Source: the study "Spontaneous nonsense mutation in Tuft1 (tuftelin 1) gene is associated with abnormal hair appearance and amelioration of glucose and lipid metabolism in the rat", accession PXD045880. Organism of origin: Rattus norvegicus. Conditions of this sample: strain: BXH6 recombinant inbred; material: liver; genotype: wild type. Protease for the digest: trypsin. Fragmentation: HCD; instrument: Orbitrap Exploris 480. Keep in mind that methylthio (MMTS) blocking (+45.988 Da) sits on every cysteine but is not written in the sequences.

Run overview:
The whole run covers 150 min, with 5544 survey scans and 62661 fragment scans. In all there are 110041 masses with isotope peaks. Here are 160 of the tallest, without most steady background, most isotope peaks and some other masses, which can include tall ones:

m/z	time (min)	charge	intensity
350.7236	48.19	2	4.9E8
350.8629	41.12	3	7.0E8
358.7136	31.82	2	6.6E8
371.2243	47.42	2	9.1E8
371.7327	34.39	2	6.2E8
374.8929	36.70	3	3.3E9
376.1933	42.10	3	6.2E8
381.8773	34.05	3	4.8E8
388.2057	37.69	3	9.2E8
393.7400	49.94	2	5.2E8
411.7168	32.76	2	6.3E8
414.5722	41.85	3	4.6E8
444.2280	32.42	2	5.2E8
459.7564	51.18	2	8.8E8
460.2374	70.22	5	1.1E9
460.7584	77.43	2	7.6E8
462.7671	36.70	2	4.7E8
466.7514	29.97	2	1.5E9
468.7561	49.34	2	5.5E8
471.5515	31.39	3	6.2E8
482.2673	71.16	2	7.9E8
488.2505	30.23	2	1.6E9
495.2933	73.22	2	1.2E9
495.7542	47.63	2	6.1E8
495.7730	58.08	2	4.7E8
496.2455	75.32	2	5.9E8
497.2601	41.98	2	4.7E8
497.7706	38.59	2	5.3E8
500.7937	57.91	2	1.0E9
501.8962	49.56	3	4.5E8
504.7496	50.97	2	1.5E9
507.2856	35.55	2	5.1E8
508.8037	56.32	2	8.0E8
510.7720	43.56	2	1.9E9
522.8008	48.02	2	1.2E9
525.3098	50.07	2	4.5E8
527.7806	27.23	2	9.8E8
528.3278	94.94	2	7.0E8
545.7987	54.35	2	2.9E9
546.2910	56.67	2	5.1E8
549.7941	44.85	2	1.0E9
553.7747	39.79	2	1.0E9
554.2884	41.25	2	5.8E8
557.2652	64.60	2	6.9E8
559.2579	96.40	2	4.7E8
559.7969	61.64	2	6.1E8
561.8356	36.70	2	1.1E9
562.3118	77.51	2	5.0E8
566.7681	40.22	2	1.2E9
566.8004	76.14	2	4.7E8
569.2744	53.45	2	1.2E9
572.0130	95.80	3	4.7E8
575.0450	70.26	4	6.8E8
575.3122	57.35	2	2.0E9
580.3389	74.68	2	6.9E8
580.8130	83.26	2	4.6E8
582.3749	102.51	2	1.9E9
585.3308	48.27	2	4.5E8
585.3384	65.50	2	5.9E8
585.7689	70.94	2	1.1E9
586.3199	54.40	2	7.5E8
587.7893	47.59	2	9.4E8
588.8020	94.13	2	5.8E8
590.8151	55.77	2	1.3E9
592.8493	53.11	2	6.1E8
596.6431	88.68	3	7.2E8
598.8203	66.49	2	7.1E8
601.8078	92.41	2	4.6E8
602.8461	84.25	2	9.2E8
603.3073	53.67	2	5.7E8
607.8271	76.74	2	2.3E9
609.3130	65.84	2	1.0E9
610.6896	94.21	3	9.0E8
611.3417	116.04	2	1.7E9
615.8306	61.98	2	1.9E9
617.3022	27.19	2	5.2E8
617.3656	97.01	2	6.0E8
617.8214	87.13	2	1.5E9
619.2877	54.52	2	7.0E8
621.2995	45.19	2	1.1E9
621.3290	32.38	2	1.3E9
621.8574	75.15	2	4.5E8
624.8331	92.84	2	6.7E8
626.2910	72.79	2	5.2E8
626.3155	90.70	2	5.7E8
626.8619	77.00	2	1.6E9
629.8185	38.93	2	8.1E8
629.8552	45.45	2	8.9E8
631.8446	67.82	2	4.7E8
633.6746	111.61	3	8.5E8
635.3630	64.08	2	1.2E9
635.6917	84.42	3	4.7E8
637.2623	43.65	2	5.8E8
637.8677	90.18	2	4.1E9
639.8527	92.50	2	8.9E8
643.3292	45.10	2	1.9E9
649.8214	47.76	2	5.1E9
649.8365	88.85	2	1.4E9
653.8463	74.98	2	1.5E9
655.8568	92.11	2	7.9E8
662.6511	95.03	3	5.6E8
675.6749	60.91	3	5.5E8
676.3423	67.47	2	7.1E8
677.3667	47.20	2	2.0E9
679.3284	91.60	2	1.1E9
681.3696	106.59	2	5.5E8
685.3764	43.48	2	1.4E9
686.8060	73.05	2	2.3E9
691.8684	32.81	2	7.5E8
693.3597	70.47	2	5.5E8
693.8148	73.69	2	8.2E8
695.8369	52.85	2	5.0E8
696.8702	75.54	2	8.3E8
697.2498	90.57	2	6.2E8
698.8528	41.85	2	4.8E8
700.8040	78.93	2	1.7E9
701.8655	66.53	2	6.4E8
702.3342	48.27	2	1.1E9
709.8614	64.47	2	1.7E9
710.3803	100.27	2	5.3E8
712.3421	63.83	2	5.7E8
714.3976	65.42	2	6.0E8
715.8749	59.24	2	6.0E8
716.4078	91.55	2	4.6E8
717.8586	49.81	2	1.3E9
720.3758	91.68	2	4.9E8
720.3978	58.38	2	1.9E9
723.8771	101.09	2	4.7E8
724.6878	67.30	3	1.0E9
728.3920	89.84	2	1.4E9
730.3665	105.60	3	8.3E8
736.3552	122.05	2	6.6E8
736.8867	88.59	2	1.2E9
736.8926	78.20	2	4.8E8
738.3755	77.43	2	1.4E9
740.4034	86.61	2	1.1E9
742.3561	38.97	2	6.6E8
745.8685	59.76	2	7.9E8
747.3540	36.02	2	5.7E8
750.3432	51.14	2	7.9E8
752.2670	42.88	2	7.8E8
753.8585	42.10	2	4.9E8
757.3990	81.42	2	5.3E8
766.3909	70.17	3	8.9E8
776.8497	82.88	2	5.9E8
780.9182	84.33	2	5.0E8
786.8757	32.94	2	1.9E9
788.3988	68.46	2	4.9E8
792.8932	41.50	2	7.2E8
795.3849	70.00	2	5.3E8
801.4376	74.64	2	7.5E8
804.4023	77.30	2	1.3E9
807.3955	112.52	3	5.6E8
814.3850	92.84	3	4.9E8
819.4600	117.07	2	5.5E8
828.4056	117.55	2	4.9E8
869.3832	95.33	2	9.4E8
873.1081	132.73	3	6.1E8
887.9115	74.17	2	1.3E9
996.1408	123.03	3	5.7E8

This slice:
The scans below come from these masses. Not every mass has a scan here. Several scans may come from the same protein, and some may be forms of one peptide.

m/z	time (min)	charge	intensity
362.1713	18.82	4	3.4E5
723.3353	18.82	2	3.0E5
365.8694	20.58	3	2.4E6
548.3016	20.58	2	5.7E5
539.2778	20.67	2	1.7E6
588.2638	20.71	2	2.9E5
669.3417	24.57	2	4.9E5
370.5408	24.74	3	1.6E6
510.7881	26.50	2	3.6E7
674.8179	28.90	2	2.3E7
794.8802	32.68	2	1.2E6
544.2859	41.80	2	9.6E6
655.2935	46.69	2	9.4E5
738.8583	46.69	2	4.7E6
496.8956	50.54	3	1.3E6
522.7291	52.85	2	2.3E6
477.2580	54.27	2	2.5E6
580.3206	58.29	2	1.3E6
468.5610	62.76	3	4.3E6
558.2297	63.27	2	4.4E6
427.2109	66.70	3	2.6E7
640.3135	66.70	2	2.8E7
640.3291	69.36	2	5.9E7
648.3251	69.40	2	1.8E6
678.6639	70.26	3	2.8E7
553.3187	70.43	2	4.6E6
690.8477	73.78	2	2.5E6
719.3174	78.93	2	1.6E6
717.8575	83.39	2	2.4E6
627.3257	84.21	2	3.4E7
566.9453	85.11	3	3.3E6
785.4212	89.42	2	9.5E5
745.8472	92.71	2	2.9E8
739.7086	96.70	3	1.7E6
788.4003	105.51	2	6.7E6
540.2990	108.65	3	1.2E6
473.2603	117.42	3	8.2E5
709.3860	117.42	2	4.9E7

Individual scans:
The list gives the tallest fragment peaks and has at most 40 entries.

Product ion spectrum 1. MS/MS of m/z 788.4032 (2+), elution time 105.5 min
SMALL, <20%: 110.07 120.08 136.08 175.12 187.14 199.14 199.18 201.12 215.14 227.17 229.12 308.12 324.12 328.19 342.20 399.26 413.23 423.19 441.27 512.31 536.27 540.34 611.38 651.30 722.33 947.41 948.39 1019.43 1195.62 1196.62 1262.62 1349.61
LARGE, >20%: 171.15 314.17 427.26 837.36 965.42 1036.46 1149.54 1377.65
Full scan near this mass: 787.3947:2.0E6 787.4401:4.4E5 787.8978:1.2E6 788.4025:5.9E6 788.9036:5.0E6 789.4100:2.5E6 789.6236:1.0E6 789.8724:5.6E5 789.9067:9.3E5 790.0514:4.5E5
Peptide: VVDLLAQDADIVCR (99%)
Identified fragments: 1036.46 [y9], 314.17 [b3], 1149.54 [y10], 965.42 [y8], 837.36 [y7], 427.26 [b4], 171.15 [a2], 1377.65 [y12], 722.33 [y6], 199.14 [b2], 399.26 [a4], 441.27 [internal-VDLL], 342.20 [internal-DLL], 328.19 [internal-VDL], 536.27 [y4], 229.12 [internal-DL], 1262.62 [y11], 423.19 [y3], 948.39 [y8-17], 201.12 [internal-DL-28], 540.34 [b5], 199.18 [internal-LL-28], 175.12 [y1], 324.12 [y2], 227.17 [internal-LL], 1019.43 [y9-17], 651.30 [y5], 947.41 [y8-18]

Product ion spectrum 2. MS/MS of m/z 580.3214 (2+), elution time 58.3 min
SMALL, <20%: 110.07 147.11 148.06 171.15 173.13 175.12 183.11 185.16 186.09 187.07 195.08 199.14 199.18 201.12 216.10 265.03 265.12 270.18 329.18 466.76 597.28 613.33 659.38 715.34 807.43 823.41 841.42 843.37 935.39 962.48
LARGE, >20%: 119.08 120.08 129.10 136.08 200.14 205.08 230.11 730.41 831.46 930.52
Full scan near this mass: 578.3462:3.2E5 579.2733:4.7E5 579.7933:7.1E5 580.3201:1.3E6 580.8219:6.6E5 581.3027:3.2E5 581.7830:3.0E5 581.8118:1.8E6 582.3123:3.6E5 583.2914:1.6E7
Peptide: TQVTAEELLR (99%)
Identified fragments: 930.52 [y8], 230.11 [b2], 831.46 [y7], 730.41 [y6], 175.12 [y1], 659.38 [y5], 329.18 [b3]

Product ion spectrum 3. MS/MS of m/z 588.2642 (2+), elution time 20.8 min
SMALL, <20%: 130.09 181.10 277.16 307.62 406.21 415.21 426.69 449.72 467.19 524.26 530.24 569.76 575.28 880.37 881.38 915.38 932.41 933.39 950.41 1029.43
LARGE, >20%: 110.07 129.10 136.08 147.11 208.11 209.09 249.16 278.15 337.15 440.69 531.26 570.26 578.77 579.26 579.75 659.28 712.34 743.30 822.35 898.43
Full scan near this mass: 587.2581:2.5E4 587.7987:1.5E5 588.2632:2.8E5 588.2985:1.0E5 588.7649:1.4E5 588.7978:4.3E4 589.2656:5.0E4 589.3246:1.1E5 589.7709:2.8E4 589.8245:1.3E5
Peptide: QPQYEDHMK (99%)
Identified fragments: 579.26 [precursor-18^2], 579.75 [precursor-17^2], 337.15 [b3-17], 129.10 [y1-18], 147.11 [y1], 822.35 [y6], 209.09 [b2-17], 110.07 [Imm-H], 659.28 [y5], 136.08 [Imm-Y], 208.11 [b2-18], 440.69 [b7-18^2], 743.30 [b6-18], 278.15 [y2], 530.24 [y4], 415.21 [y3], 467.19 [y7-17^2], 950.41 [y7], 933.39 [y7-17], 130.09 [y1-17], 880.37 [b7-18]

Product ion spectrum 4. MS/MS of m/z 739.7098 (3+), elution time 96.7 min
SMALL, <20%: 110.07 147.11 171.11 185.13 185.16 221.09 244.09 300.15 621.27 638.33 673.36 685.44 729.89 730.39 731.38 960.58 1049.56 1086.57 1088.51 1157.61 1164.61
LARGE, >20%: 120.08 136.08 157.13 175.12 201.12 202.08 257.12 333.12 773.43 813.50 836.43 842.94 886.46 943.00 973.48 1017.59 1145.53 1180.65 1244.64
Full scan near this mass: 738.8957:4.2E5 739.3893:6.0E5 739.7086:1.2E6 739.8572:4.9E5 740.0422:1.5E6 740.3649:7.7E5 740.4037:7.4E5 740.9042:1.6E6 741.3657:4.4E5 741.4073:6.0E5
Peptide: SGGMLSPETLSAIHYALQEGR (95%)
Identified fragments: 842.94 [y15^2], 886.46 [y16^2], 202.08 [b3], 157.13 [internal-AI-28], 943.00 [y17^2], 136.08 [Imm-Y], 201.12 [internal-LS], 175.12 [y1], 333.12 [b4], 836.43 [y7], 185.13 [internal-AI], 1086.57 [y9], 730.39 [y13^2 13C], 729.89 [y13^2], 110.07 [Imm-H], 673.36 [y6], 1157.61 [y10]

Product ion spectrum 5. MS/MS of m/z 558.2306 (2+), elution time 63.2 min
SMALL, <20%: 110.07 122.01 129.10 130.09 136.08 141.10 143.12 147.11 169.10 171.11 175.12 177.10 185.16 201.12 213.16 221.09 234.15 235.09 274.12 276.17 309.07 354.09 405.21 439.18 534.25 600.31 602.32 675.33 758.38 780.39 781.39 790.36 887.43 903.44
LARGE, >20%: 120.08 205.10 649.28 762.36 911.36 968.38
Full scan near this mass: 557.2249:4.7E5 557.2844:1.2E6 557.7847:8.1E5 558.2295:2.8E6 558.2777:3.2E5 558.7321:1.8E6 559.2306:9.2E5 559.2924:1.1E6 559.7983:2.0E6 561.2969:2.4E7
Peptide: FGCLDEETR (99%)
Identified fragments: 120.08 [Imm-F], 968.38 [y8], 649.28 [y5], 205.10 [b2], 911.36 [y7], 762.36 [y6], 534.25 [y4], 354.09 [b3], 177.10 [a2], 276.17 [y2], 175.12 [y1], 405.21 [y3]

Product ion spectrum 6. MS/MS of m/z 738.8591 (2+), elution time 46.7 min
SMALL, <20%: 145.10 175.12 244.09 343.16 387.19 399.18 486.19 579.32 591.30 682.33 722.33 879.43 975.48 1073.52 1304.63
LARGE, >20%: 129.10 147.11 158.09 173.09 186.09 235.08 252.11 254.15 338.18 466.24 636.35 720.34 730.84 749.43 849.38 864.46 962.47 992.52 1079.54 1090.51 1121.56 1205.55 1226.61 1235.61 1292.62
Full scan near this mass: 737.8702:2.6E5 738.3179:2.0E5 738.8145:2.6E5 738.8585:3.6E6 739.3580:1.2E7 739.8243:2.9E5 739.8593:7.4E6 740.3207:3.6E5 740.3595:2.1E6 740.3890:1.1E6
Peptide: ATVDQIEETEDVK (99%)
Identified fragments: 849.38 [y7], 1205.55 [y10], 962.47 [y8], 129.10 [y1-18], 254.15 [b3-18], 173.09 [b2], 147.11 [y1], 720.34 [y6], 1090.51 [y9], 145.10 [a2], 1304.63 [y11], 343.16 [internal-VDQ], 591.30 [y5], 387.19 [b4]

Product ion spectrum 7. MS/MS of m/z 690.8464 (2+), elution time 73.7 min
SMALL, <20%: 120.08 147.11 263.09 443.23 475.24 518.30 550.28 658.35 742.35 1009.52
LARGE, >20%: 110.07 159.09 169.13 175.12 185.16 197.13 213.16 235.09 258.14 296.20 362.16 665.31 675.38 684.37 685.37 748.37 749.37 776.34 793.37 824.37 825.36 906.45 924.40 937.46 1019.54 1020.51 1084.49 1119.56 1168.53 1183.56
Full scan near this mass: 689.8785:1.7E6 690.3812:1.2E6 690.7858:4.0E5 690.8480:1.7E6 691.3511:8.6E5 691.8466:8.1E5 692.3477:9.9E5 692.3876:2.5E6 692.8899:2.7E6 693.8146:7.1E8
Peptide: VLCIIQDTTNSK (99%)
Identified fragments: 185.16 [a2], 906.45 [y8], 213.16 [b2], 1168.53 [y10], 793.37 [y7], 362.16 [b3], 665.31 [y6], 1019.54 [y9], 776.34 [y7-17], 550.28 [y5], 475.24 [b4], 147.11 [y1]

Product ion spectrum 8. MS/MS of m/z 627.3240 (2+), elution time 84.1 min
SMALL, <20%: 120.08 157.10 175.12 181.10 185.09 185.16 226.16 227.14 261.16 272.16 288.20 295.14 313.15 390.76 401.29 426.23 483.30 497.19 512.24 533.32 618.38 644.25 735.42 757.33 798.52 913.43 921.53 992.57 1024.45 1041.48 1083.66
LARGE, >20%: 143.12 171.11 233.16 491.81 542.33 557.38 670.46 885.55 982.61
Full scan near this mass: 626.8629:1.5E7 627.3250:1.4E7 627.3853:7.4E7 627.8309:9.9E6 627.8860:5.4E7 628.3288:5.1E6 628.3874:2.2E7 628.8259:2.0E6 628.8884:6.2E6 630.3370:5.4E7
Peptide: LVQGVIFSCGGK (90%)
Identified fragments: 120.08 [Imm-F], 185.16 [a2], 261.16 [y3], 913.43 [y9], 644.25 [y6], 512.24 [y10-18^2], 757.33 [y7], 1041.48 [y10], 1024.45 [y10-17], 497.19 [y5]

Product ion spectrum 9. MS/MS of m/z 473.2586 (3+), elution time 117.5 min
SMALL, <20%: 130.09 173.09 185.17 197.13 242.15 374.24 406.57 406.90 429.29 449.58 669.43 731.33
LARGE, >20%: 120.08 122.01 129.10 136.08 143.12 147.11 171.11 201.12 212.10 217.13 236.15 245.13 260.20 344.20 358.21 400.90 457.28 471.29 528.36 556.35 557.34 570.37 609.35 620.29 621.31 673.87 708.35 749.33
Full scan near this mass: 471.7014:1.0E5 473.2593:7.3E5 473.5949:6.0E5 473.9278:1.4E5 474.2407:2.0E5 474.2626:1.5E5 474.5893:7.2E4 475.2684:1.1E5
Peptide: VPFLVLECPNLK (99%)
Identified fragments: 457.28 [b4], 471.29 [y4], 620.29 [y5], 120.08 [Imm-F], 556.35 [b5], 358.21 [internal-PFL], 749.33 [y6], 245.13 [internal-PF], 212.10 [internal-PN], 147.11 [y1], 236.15 [y4^2], 260.20 [y2], 344.20 [b3], 528.36 [a5], 129.10 [y1-18], 217.13 [internal-PF-28], 570.37 [internal-PFLVL], 130.09 [y1-17], 731.33 [y6-18], 429.29 [a4], 374.24 [y3], 669.43 [b6], 197.13 [b2]

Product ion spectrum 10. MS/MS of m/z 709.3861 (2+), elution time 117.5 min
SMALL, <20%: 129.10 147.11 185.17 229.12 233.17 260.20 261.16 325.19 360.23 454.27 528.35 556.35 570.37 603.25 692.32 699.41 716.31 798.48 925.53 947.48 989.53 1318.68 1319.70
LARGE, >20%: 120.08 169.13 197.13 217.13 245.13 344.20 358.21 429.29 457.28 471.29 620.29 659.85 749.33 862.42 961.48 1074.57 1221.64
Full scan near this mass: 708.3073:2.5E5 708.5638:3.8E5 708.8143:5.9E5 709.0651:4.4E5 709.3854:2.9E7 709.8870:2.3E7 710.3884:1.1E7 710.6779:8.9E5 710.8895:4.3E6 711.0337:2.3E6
The same neutral mass as scan 9, at another charge and at about the same time. The peaks in common include scan 9's b3, b4, b5, y1, y2, y4, y5 and y6.
Peptide: VPFLVLECPNLK (99%)
Identified fragments: 862.42 [y7], 961.48 [y8], 1074.57 [y9], 457.28 [b4], 358.21 [internal-PFL], 245.13 [internal-PF], 1221.64 [y10], 197.13 [b2], 749.33 [y6], 620.29 [y5], 471.29 [y4], 659.85 [y11^2], 344.20 [b3], 169.13 [a2], 217.13 [internal-PF-28], 120.08 [Imm-F], 429.29 [a4], 556.35 [b5], 261.16 [internal-FL], 147.11 [y1], 528.35 [a5], 570.37 [internal-PFLVL], 699.41 [internal-PFLVLE], 454.27 [y4-17], 233.17 [internal-FL-28], 260.20 [y2], 129.10 [y1-18], 947.48 [b8], 360.23 [internal-FLV], 798.48 [b7], 325.19 [internal-PNL]

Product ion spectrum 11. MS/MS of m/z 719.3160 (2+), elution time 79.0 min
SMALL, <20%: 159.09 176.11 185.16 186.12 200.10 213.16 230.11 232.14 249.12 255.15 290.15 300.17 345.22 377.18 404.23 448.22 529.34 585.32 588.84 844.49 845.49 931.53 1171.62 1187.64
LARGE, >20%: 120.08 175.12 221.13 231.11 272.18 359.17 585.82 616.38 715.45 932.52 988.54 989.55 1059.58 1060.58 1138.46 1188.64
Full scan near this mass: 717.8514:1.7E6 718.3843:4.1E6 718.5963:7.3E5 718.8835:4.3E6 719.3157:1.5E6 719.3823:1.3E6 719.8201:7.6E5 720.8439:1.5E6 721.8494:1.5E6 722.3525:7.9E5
Peptide: WLCNDQIDAGTR (90%)
Identified fragments: 1138.46 [y10], 272.18 [a2], 175.12 [y1], 159.09 [Imm-W], 404.23 [y4], 300.17 [b2]

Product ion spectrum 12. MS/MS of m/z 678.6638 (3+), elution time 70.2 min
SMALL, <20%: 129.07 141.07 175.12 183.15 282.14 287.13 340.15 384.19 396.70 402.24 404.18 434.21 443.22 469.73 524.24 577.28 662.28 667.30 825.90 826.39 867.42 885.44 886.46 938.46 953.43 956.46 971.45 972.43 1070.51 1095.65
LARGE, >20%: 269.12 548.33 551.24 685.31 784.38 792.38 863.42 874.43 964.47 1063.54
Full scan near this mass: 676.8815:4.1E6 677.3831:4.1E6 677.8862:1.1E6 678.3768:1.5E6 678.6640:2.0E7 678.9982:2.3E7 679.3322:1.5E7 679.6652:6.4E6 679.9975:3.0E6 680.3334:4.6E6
Peptide: ASQPPSSSTQVTAIQCNIR (99%)
Identified fragments: 874.43 [y16^2], 964.47 [y8], 792.38 [y6], 863.42 [y7], 551.24 [y4], 269.12 [b3-18], 1063.54 [y9], 971.45 [b10], 287.13 [b3], 175.12 [y1], 938.46 [y17^2], 1070.51 [b11], 141.07 [b2-18], 662.28 [y5-17], 396.70 [y6^2], 384.19 [b4], 282.14 [internal-PPS], 953.43 [b10-18], 826.39 [y15^2 13C], 402.24 [y3], 340.15 [y5^2], 825.90 [y15^2]

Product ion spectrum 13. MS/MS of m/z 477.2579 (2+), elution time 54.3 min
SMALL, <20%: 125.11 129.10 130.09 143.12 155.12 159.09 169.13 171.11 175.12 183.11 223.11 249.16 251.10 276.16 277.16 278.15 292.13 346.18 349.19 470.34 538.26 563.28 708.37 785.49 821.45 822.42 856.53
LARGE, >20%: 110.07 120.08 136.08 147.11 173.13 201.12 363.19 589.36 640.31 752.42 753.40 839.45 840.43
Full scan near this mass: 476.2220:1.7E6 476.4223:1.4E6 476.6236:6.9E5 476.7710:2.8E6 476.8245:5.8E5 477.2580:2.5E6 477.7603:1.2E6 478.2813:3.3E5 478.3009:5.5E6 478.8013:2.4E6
Peptide: ISLYQAMK (90%)
Identified fragments: 840.43 [y7], 173.13 [a2], 201.12 [b2], 136.08 [Imm-Y], 147.11 [y1], 640.31 [y5], 129.10 [y1-18], 349.19 [y3], 130.09 [y1-17], 249.16 [internal-LY-28], 277.16 [internal-LY], 292.13 [internal-YQ], 822.42 [y7-18], 278.15 [y2], 183.11 [b2-18]

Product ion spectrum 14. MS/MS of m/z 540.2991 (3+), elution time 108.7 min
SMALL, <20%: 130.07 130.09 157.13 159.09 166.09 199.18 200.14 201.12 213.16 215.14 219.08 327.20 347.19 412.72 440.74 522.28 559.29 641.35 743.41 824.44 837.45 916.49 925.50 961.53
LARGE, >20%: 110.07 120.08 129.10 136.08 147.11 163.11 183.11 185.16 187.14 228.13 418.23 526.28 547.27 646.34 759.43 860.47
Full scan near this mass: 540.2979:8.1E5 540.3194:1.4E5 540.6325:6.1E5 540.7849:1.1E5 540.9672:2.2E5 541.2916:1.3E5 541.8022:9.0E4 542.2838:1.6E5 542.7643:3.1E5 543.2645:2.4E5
Peptide: QVISMVTTLVEAAEK (99%)
Identified fragments: 646.34 [y6], 547.27 [y5], 759.43 [y7], 185.16 [internal-VI-28], 860.47 [y8], 129.10 [y1-18], 418.23 [y4], 187.14 [internal-TL-28], 228.13 [b2], 147.11 [y1], 183.11 [internal-IS-18], 213.16 [internal-VI], 200.14 [a2], 215.14 [internal-TL], 961.53 [y9], 522.28 [y10-17^2], 559.29 [b5], 347.19 [y3], 130.09 [y1-17], 219.08 [internal-SM], 201.12 [internal-IS], 130.07 [y2-17^2]

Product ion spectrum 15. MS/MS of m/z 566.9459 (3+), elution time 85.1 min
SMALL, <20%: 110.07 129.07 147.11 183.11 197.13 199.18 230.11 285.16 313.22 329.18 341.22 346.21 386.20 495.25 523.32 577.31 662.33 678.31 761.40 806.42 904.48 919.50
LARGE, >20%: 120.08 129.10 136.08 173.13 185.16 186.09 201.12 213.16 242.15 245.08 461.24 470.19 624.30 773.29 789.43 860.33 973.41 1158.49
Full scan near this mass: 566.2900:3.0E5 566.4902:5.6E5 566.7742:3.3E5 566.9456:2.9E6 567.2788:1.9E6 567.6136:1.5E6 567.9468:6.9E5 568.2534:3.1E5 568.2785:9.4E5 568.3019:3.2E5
Peptide: GALVTVGQLSCYDQAK (99%)
Identified fragments: 860.33 [y7], 242.15 [b3], 773.29 [y6], 201.12 [y2-17], 624.30 [y5], 973.41 [y8], 1158.49 [y10], 185.16 [internal-LV-28], 186.09 [internal-GQ], 136.08 [Imm-Y], 213.16 [internal-LV], 461.24 [y4], 129.10 [y1-18], 129.07 [b2], 341.22 [b4], 147.11 [y1], 386.20 [internal-TVGQ], 313.22 [a4], 285.16 [internal-VGQ], 523.32 [b6-18], 346.21 [y3], 329.18 [y3-17]

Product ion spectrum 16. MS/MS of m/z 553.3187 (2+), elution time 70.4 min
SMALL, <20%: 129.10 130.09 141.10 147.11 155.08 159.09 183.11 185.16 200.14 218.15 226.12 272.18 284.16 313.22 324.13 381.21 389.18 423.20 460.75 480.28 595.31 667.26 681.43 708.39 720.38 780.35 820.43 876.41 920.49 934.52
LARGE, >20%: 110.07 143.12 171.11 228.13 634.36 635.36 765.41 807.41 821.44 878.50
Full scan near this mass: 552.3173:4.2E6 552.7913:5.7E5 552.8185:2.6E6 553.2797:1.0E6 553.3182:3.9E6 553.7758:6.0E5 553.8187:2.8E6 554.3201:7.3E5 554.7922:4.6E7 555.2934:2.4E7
Peptide: AGVIGLDVYAK (99%)
Identified fragments: 765.41 [y7], 878.50 [y8], 228.13 [b3], 381.21 [y3], 147.11 [y1], 129.10 [y1-18], 595.31 [y5], 708.39 [y6], 480.28 [y4], 218.15 [y2], 130.09 [y1-17], 200.14 [a3]

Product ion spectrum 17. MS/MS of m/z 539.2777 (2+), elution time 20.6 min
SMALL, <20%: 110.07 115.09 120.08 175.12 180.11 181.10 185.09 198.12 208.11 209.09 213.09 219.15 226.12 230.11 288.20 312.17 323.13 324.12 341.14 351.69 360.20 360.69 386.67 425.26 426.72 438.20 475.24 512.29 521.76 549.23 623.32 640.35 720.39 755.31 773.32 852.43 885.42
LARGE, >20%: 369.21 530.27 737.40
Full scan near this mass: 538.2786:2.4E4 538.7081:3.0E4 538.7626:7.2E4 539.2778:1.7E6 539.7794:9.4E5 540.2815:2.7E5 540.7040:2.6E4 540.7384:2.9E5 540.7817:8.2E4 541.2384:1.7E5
Peptide: QPDPQSHLR (99%)
Identified fragments: 530.27 [precursor-18^2], 369.21 [y6^2], 737.40 [y6], 512.29 [y4], 175.12 [y1], 852.43 [y7], 208.11 [b2-18], 323.13 [b3-18], 209.09 [b2-17], 425.26 [y3], 288.20 [y2], 640.35 [y5], 226.12 [b2], 360.69 [y6-17^2], 341.14 [b3], 438.20 [b4], 324.12 [b3-17], 773.32 [b7-17], 426.72 [y7^2], 475.24 [y8^2], 360.20 [y6-18^2], 623.32 [y5-17], 885.42 [b8-18], 185.09 [internal-PD-28], 312.17 [y5-17^2], 110.07 [Imm-H], 386.67 [b7-18^2], 549.23 [b5-17], 198.12 [a2], 213.09 [internal-PD]

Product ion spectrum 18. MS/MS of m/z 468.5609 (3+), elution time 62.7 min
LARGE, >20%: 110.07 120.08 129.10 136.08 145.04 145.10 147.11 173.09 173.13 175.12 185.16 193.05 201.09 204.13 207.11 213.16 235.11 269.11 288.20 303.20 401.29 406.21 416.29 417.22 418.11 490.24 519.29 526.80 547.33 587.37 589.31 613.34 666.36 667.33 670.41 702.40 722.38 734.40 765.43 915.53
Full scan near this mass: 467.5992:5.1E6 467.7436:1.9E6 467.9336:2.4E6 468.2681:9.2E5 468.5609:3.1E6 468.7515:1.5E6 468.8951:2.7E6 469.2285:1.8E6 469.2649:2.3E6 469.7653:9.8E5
Peptide: ACMHPVTAMLVGK (99%)
Identified fragments: 110.07 [Imm-H], 915.53 [y9], 204.13 [y2], 193.05 [a2], 418.11 [internal-CMH], 416.29 [y4], 303.20 [y3], 147.11 [y1], 129.10 [y1-18], 526.80 [y10^2], 613.34 [internal-PVTAML], 547.33 [y5], 417.22 [internal-TAML]

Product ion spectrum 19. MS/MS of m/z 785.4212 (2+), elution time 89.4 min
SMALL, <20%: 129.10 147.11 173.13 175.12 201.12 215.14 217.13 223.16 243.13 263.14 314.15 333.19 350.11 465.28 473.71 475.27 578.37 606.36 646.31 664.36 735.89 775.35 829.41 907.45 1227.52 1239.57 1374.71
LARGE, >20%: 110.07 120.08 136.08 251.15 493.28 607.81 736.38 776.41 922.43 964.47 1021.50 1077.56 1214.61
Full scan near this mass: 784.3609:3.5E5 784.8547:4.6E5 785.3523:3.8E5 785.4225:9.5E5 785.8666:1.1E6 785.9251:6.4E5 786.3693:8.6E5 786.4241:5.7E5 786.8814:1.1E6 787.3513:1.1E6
Peptide: ELLHLGCNVVIASR (99%)
Identified fragments: 964.47 [y9], 110.07 [Imm-H], 1077.56 [y10], 607.81 [y11^2], 776.41 [precursor-18^2], 493.28 [b4], 251.15 [internal-LH], 1214.61 [y11], 606.36 [b5], 664.36 [y12^2], 243.13 [b2], 175.12 [y1], 907.45 [y8], 465.28 [a4], 475.27 [b4-18], 215.14 [a2], 223.16 [internal-LH-28], 333.19 [y3], 578.37 [a5]

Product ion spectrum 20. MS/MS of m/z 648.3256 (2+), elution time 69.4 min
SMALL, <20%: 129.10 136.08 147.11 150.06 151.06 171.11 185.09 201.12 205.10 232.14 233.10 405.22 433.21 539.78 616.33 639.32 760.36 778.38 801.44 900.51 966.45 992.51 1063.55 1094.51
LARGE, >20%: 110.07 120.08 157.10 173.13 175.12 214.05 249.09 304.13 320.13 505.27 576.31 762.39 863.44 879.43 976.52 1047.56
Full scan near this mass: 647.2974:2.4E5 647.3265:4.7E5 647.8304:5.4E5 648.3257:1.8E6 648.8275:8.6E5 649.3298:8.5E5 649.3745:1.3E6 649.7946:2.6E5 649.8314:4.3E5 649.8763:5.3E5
Peptide: TM(ox)ALTWASSGVR (99%)
Identified fragments: 863.44 [y8], 1047.56 [y10], 320.13 [b3], 762.39 [y7], 249.09 [b2], 576.31 [y6], 976.52 [y9], 157.10 [internal-GV], 505.27 [y5], 175.12 [y1], 185.09 [b2-64], 129.10 [internal-GV-28], 405.22 [a4], 639.32 [precursor-18^2], 616.33 [precursor-64^2], 433.21 [b4]

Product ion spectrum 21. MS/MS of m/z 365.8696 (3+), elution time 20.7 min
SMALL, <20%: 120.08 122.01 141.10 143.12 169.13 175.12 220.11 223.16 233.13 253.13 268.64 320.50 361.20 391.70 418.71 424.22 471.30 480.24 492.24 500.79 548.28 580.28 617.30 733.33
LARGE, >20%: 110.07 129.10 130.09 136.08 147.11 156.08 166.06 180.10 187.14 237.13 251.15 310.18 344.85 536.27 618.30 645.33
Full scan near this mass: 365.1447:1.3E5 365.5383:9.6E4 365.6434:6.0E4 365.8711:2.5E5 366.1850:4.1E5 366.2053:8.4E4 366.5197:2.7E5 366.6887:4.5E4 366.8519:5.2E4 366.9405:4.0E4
Peptide: TLVHPSTGQR (90%)
Identified fragments: 645.33 [y6], 110.07 [Imm-H], 187.14 [a2], 391.70 [y7^2], 175.12 [y1], 548.28 [y5]

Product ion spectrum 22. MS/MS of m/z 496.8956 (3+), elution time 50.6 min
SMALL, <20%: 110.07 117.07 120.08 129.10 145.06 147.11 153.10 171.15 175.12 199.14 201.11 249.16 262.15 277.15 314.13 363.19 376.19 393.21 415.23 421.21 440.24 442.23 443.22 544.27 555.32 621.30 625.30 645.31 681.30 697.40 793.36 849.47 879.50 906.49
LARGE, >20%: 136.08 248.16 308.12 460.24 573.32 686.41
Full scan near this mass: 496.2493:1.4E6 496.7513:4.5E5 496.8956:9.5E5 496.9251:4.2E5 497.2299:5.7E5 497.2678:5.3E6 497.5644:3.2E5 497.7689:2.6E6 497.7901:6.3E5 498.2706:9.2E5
Peptide: RFDFDYTTMHR (99%)
Identified fragments: 136.08 [Imm-Y], 681.30 [b5], 110.07 [Imm-H], 544.27 [y4], 120.08 [Imm-F], 175.12 [y1], 645.31 [y5], 443.22 [y3]

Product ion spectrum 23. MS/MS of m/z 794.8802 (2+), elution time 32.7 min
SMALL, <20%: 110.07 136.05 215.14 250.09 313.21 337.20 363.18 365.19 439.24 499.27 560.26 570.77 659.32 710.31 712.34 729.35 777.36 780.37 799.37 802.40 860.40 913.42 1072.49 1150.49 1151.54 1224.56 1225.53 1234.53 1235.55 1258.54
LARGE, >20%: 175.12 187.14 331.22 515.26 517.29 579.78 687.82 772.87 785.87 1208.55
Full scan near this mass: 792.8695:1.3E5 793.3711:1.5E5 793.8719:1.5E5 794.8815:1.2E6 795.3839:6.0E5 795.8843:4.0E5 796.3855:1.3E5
Peptide: TLTDEVNSPDADRR (99%)
Identified fragments: 579.78 [y10^2], 331.22 [y2], 785.87 [precursor-18^2], 175.12 [y1], 517.29 [y4], 515.26 [y9^2], 687.82 [y12^2], 187.14 [a2], 1258.54 [b12], 215.14 [b2], 729.35 [y6], 913.42 [y8-17], 712.34 [y6-17], 799.37 [y7-17], 499.27 [y4-18], 659.32 [b6], 560.26 [b5], 570.77 [y10-18^2], 860.40 [b8], 313.21 [y2-18], 1072.49 [b10]

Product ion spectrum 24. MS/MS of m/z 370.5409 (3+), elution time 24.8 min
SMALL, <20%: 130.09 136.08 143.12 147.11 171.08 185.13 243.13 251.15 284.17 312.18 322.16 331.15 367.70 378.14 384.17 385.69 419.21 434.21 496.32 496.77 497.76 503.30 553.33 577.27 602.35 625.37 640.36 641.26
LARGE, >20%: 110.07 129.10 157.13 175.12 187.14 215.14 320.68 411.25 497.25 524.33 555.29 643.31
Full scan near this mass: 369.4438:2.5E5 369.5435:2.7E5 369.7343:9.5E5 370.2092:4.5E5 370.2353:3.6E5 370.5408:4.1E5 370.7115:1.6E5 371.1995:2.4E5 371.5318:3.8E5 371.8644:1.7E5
Peptide: VQLEHVQTR (90%)
Identified fragments: 110.07 [Imm-H], 175.12 [y1], 320.68 [y5^2], 497.25 [y8-17^2], 496.77 [y8-18^2], 640.36 [y5], 503.30 [y4]

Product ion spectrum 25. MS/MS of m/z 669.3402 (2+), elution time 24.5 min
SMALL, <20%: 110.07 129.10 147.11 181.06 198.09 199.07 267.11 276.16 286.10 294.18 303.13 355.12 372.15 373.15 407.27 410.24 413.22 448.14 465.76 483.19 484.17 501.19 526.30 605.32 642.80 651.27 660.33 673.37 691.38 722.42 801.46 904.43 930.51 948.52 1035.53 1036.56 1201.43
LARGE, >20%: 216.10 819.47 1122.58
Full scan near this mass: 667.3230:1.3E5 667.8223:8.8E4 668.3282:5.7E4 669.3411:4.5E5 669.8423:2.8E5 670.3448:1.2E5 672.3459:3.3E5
Peptide: SQSSEPPVIHEK (99%)
Identified fragments: 819.47 [y7], 216.10 [b2], 1122.58 [y10], 110.07 [Imm-H], 413.22 [y3], 303.13 [b3], 722.42 [y6], 526.30 [y4], 199.07 [b2-17], 501.19 [b5-18], 372.15 [b4-18], 410.24 [y7^2], 286.10 [b3-17], 948.52 [y8], 660.33 [precursor-18^2], 276.16 [y2], 147.11 [y1], 129.10 [y1-18], 407.27 [internal-PPVI], 801.46 [y7-18], 930.51 [y8-18], 267.11 [internal-HE], 294.18 [internal-PPV], 673.37 [internal-PPVIHE], 198.09 [b2-18], 465.76 [y8-18^2]

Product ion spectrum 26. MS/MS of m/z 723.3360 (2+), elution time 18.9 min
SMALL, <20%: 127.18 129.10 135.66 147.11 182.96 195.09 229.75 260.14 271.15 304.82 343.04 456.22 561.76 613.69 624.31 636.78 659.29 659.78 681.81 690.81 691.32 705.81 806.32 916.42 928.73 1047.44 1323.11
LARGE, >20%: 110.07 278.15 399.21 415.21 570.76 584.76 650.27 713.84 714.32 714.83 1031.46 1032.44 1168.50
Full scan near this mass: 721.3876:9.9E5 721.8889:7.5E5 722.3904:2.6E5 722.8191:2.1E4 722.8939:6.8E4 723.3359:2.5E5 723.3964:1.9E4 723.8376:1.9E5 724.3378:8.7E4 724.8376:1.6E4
Relative to scan 3, this peptide measures about 270.14 Da heavier. Shared peaks include scan 3's y1, y2, y3 and y5.
Peptide: NRQPQYEDHMK (99%)
Identified fragments: 584.76 [b9^2], 1031.46 [b8], 714.83 [precursor-17^2], 110.07 [Imm-H], 714.32 [precursor-18^2], 650.27 [b10^2], 415.21 [y3], 1168.50 [b9], 278.15 [y2], 399.21 [b3], 659.29 [y5], 916.42 [b7], 1047.44 [y8], 624.31 [b5], 271.15 [b2], 129.10 [y1-18], 147.11 [y1], 260.14 [y2-18]

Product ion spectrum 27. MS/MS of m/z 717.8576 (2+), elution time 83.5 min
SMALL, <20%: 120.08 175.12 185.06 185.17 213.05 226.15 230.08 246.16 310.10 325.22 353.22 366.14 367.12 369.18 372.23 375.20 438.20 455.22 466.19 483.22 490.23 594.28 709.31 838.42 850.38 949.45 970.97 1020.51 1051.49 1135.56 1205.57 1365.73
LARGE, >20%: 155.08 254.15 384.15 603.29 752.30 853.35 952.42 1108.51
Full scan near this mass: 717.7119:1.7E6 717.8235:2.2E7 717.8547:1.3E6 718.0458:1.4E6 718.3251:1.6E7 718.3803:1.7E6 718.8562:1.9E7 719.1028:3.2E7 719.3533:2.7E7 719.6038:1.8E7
Peptide: ADISVVICDTPQK (90%)
Identified fragments: 949.45 [y8], 369.18 [b4-18], 372.23 [y3], 850.38 [y7], 1135.56 [y10]

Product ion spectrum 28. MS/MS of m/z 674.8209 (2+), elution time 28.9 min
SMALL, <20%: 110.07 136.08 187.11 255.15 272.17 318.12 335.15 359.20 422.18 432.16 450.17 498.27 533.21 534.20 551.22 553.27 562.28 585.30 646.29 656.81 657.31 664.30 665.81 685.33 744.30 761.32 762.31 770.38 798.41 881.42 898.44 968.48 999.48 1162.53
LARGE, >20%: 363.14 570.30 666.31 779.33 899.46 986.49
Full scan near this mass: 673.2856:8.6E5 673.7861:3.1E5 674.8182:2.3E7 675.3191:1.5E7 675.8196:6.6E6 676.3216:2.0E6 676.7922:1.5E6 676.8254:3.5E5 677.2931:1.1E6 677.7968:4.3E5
Peptide: (pyro)-QNHSTLDPNSPR (99%)
Identified fragments: 570.30 [y5], 779.33 [b7], 363.14 [b3], 899.46 [y8], 986.49 [y9], 666.31 [precursor-17^2], 450.17 [b4], 685.33 [y6], 665.81 [precursor-18^2], 798.41 [y7], 533.21 [b5-18], 335.15 [a3], 272.17 [y2], 110.07 [Imm-H], 551.22 [b5], 562.28 [y10^2], 422.18 [a4], 761.32 [b7-18], 762.31 [b7-17], 646.29 [b6-18], 664.30 [b6], 553.27 [y5-17], 359.20 [y3], 255.15 [y2-17], 968.48 [y9-18], 432.16 [b4-18]
Probable co-eluting peptide: VSYTQGQSPEPR/2 at m/z 674.83, with 187.11 [b2], 498.27 [y4], 585.30 [y5], 770.38 [y7], 898.44 [y8]

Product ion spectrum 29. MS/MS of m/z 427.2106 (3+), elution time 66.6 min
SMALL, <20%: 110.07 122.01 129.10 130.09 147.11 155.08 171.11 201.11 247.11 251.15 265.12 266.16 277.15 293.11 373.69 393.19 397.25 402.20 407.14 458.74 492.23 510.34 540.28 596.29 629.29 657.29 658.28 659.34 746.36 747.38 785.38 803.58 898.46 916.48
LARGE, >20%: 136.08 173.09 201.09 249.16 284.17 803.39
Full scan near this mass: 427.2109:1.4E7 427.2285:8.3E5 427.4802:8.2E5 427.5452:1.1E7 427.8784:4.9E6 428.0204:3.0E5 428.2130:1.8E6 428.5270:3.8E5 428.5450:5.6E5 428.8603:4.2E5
Peptide: AEYLGSCLLHK (99%)
Identified fragments: 136.08 [Imm-Y], 173.09 [a2], 803.39 [y7], 249.16 [internal-YL-28], 201.09 [b2], 284.17 [y2], 916.48 [y8], 265.12 [internal-EY-28], 402.20 [y7^2], 266.16 [y2-18], 458.74 [y8^2], 277.15 [internal-YL], 659.34 [y5], 110.07 [Imm-H], 397.25 [y3], 746.36 [y6], 147.11 [y1], 785.38 [y7-18], 510.34 [y4], 130.09 [y1-17], 251.15 [internal-LH], 293.11 [internal-EY], 129.10 [y1-18], 393.19 [y7-18^2], 171.11 [internal-LG], 540.28 [y9^2], 407.14 [internal-LGSC], 373.69 [y6^2], 898.46 [y8-18]

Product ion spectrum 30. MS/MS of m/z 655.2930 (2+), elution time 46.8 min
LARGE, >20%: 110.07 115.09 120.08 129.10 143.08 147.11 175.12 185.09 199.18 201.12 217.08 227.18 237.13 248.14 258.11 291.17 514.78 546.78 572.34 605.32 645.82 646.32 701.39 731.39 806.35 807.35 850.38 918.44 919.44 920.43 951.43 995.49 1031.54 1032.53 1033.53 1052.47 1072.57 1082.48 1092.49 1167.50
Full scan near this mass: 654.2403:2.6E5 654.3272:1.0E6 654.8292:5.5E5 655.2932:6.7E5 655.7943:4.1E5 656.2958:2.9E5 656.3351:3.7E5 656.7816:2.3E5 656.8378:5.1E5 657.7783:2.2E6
Peptide: AADTTCEPALGSK (99%)
Identified fragments: 572.34 [y6], 850.38 [y8], 951.43 [y9], 143.08 [b2], 115.09 [a2], 1167.50 [y11], 258.11 [b3], 147.11 [y1], 129.10 [y1-18], 701.39 [y7], 291.17 [y3], 1052.47 [y10]

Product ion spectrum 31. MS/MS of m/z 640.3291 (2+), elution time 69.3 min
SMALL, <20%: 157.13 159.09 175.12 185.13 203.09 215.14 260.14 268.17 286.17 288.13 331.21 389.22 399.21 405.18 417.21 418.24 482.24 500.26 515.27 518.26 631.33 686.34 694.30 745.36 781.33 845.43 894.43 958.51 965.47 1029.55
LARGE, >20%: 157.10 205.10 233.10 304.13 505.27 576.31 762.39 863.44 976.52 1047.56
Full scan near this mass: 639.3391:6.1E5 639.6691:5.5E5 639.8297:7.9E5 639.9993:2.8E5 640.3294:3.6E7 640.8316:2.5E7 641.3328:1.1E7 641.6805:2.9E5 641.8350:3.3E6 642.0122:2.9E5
Against scan 20, this peptide measures about 15.99 Da lighter. The peaks in common include that scan's y1, y5, y6, y7, y8, y9 and y10. Shifted by that mass: scan 20's b2 to 233.10, b3 to 304.13, b4 to 417.21.
Peptide: TMALTWASSGVR (99%)
Identified fragments: 863.44 [y8], 762.39 [y7], 304.13 [b3], 1047.56 [y10], 233.10 [b2], 205.10 [a2], 576.31 [y6], 976.52 [y9], 157.10 [internal-GV], 505.27 [y5], 417.21 [b4], 185.13 [internal-AL], 157.13 [internal-AL-28], 175.12 [y1], 515.27 [y10-18^2], 418.24 [y4], 500.26 [b5-18], 389.22 [a4], 1029.55 [y10-18], 518.26 [b5], 631.33 [precursor-18^2], 215.14 [internal-LT], 203.09 [internal-MA], 288.13 [internal-TW], 331.21 [y3], 159.09 [Imm-W], 399.21 [b4-18], 958.51 [y9-18], 845.43 [y8-18], 745.36 [y7-17], 686.34 [b6-18], 260.14 [internal-TW-28]

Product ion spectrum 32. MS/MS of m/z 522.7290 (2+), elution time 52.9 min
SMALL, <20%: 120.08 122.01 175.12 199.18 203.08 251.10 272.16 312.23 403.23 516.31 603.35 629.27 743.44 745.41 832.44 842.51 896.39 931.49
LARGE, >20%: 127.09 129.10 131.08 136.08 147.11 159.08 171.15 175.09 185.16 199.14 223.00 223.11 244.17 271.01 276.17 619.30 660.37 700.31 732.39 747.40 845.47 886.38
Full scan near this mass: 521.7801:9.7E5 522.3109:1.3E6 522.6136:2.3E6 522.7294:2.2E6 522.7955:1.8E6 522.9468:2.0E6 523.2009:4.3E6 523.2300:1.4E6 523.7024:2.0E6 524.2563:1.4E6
Peptide: SAGEAFCSVK (90%)
Identified fragments: 131.08 [a2], 886.38 [y8], 159.08 [b2], 700.31 [y6], 129.10 [y1-18], 147.11 [y1], 120.08 [Imm-F], 629.27 [y5]
Probable co-eluting peptide: CCSGSLVER/2 at m/z 523.20, with 175.12 [y1], 403.23 [y3], 516.31 [y4], 603.35 [y5], 660.37 [y6], 747.40 [y7], 896.39 [y8]

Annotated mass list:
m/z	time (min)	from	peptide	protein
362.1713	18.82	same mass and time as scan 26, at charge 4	NRQPQYEDHMK	Cyp2a1 (or a close relative)
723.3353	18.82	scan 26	NRQPQYEDHMK	Cyp2a1 (or a close relative)
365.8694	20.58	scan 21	TLVHPSTGQR	Eppk1
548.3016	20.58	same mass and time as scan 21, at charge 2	TLVHPSTGQR	Eppk1
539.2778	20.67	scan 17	QPDPQSHLR	Cast
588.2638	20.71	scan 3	QPQYEDHMK	Cyp2a1 (or a close relative)
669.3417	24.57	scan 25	SQSSEPPVIHEK	Cast
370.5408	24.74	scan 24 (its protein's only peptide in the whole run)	VQLEHVQTR	Rnf40 (rests on one peptide)
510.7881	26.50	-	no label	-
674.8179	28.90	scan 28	(pyro)-QNHSTLDPNSPR	Cyp2a1 (or a close relative)
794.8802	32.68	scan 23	TLTDEVNSPDADRR	Smarcc2
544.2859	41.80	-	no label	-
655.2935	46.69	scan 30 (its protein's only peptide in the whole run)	AADTTCEPALGSK	Lrrn4 (rests on one peptide)
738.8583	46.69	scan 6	ATVDQIEETEDVK	Eppk1
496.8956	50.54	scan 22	RFDFDYTTMHR	Usp47
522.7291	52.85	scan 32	SAGEAFCSVK	Ifi47
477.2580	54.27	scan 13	ISLYQAMK	Eppk1
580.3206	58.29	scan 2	TQVTAEELLR	Eppk1
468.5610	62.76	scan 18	ACMHPVTAMLVGK	Lta4h
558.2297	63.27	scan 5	FGCLDEETR	Eppk1
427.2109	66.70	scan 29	AEYLGSCLLHK	Acsl5
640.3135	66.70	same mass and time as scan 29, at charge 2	AEYLGSCLLHK	Acsl5
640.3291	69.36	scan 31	TMALTWASSGVR	Pecr
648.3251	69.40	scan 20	TM(ox)ALTWASSGVR	Pecr
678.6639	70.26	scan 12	ASQPPSSSTQVTAIQCNIR	Pecr
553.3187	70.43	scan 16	AGVIGLDVYAK	Eppk1
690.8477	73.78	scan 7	VLCIIQDTTNSK	Usp47
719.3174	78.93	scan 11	WLCNDQIDAGTR	Unc45a
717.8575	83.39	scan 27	ADISVVICDTPQK	Acsl5
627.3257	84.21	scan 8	LVQGVIFSCGGK	Acsl5
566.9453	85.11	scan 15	GALVTVGQLSCYDQAK	Slc25a10
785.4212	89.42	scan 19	ELLHLGCNVVIASR	Pecr
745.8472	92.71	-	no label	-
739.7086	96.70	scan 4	SGGMLSPETLSAIHYALQEGR	Ifi47
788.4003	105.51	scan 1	VVDLLAQDADIVCR	Adss2
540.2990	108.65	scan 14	QVISMVTTLVEAAEK	Eppk1
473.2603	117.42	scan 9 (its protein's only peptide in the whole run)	VPFLVLECPNLK	Ostc (rests on one peptide)
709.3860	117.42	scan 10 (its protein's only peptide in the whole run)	VPFLVLECPNLK	Ostc (rests on one peptide)

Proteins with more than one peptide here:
- Scans 2, 5, 6, 13, 14, 16 and 21: 7 peptides of Epiplakin 1 (Eppk1, A0A8I6AHY5). These scans cover residues 334-343, 428-436, 678-688, 952-959, 1508-1522, 2187-2196 and 2213-2225 of its 4488 residues.
- Scans 3, 26 and 28: 3 peptides of Cytochrome P450 2A1 (Cyp2a1, P11711). These scans cover residues 253-264 and 336-346 of its 492 residues. Each could also come from a close relative.
- Scans 4 and 32: 2 peptides of Interferon gamma inducible protein, isoform CRA_a (Ifi47, A6HDU9). These scans cover residues 47-67 and 382-391 of its 432 residues.
- Scans 7 and 22: 2 peptides of Ubiquitin carboxyl-terminal hydrolase 47 (Usp47, A0A8I6A571). These scans cover residues 43-54 and 392-402 of its 1395 residues.
- Scans 8, 27 and 29: 3 peptides of Long-chain-fatty-acid--CoA ligase 5 (Acsl5, O88813). These scans cover residues 115-125, 178-190 and 314-325 of its 683 residues.
- Scans 12, 19, 20 and 31: 3 peptides of Peroxisomal trans-2-enoyl-CoA reductase (Pecr, Q9WVK3). These scans cover residues 37-50, 64-82 and 184-195 of its 303 residues.
- Scans 17 and 25: 2 peptides of Calpastatin (Cast, P27321). These scans cover residues 75-86 and 339-347 of its 713 residues.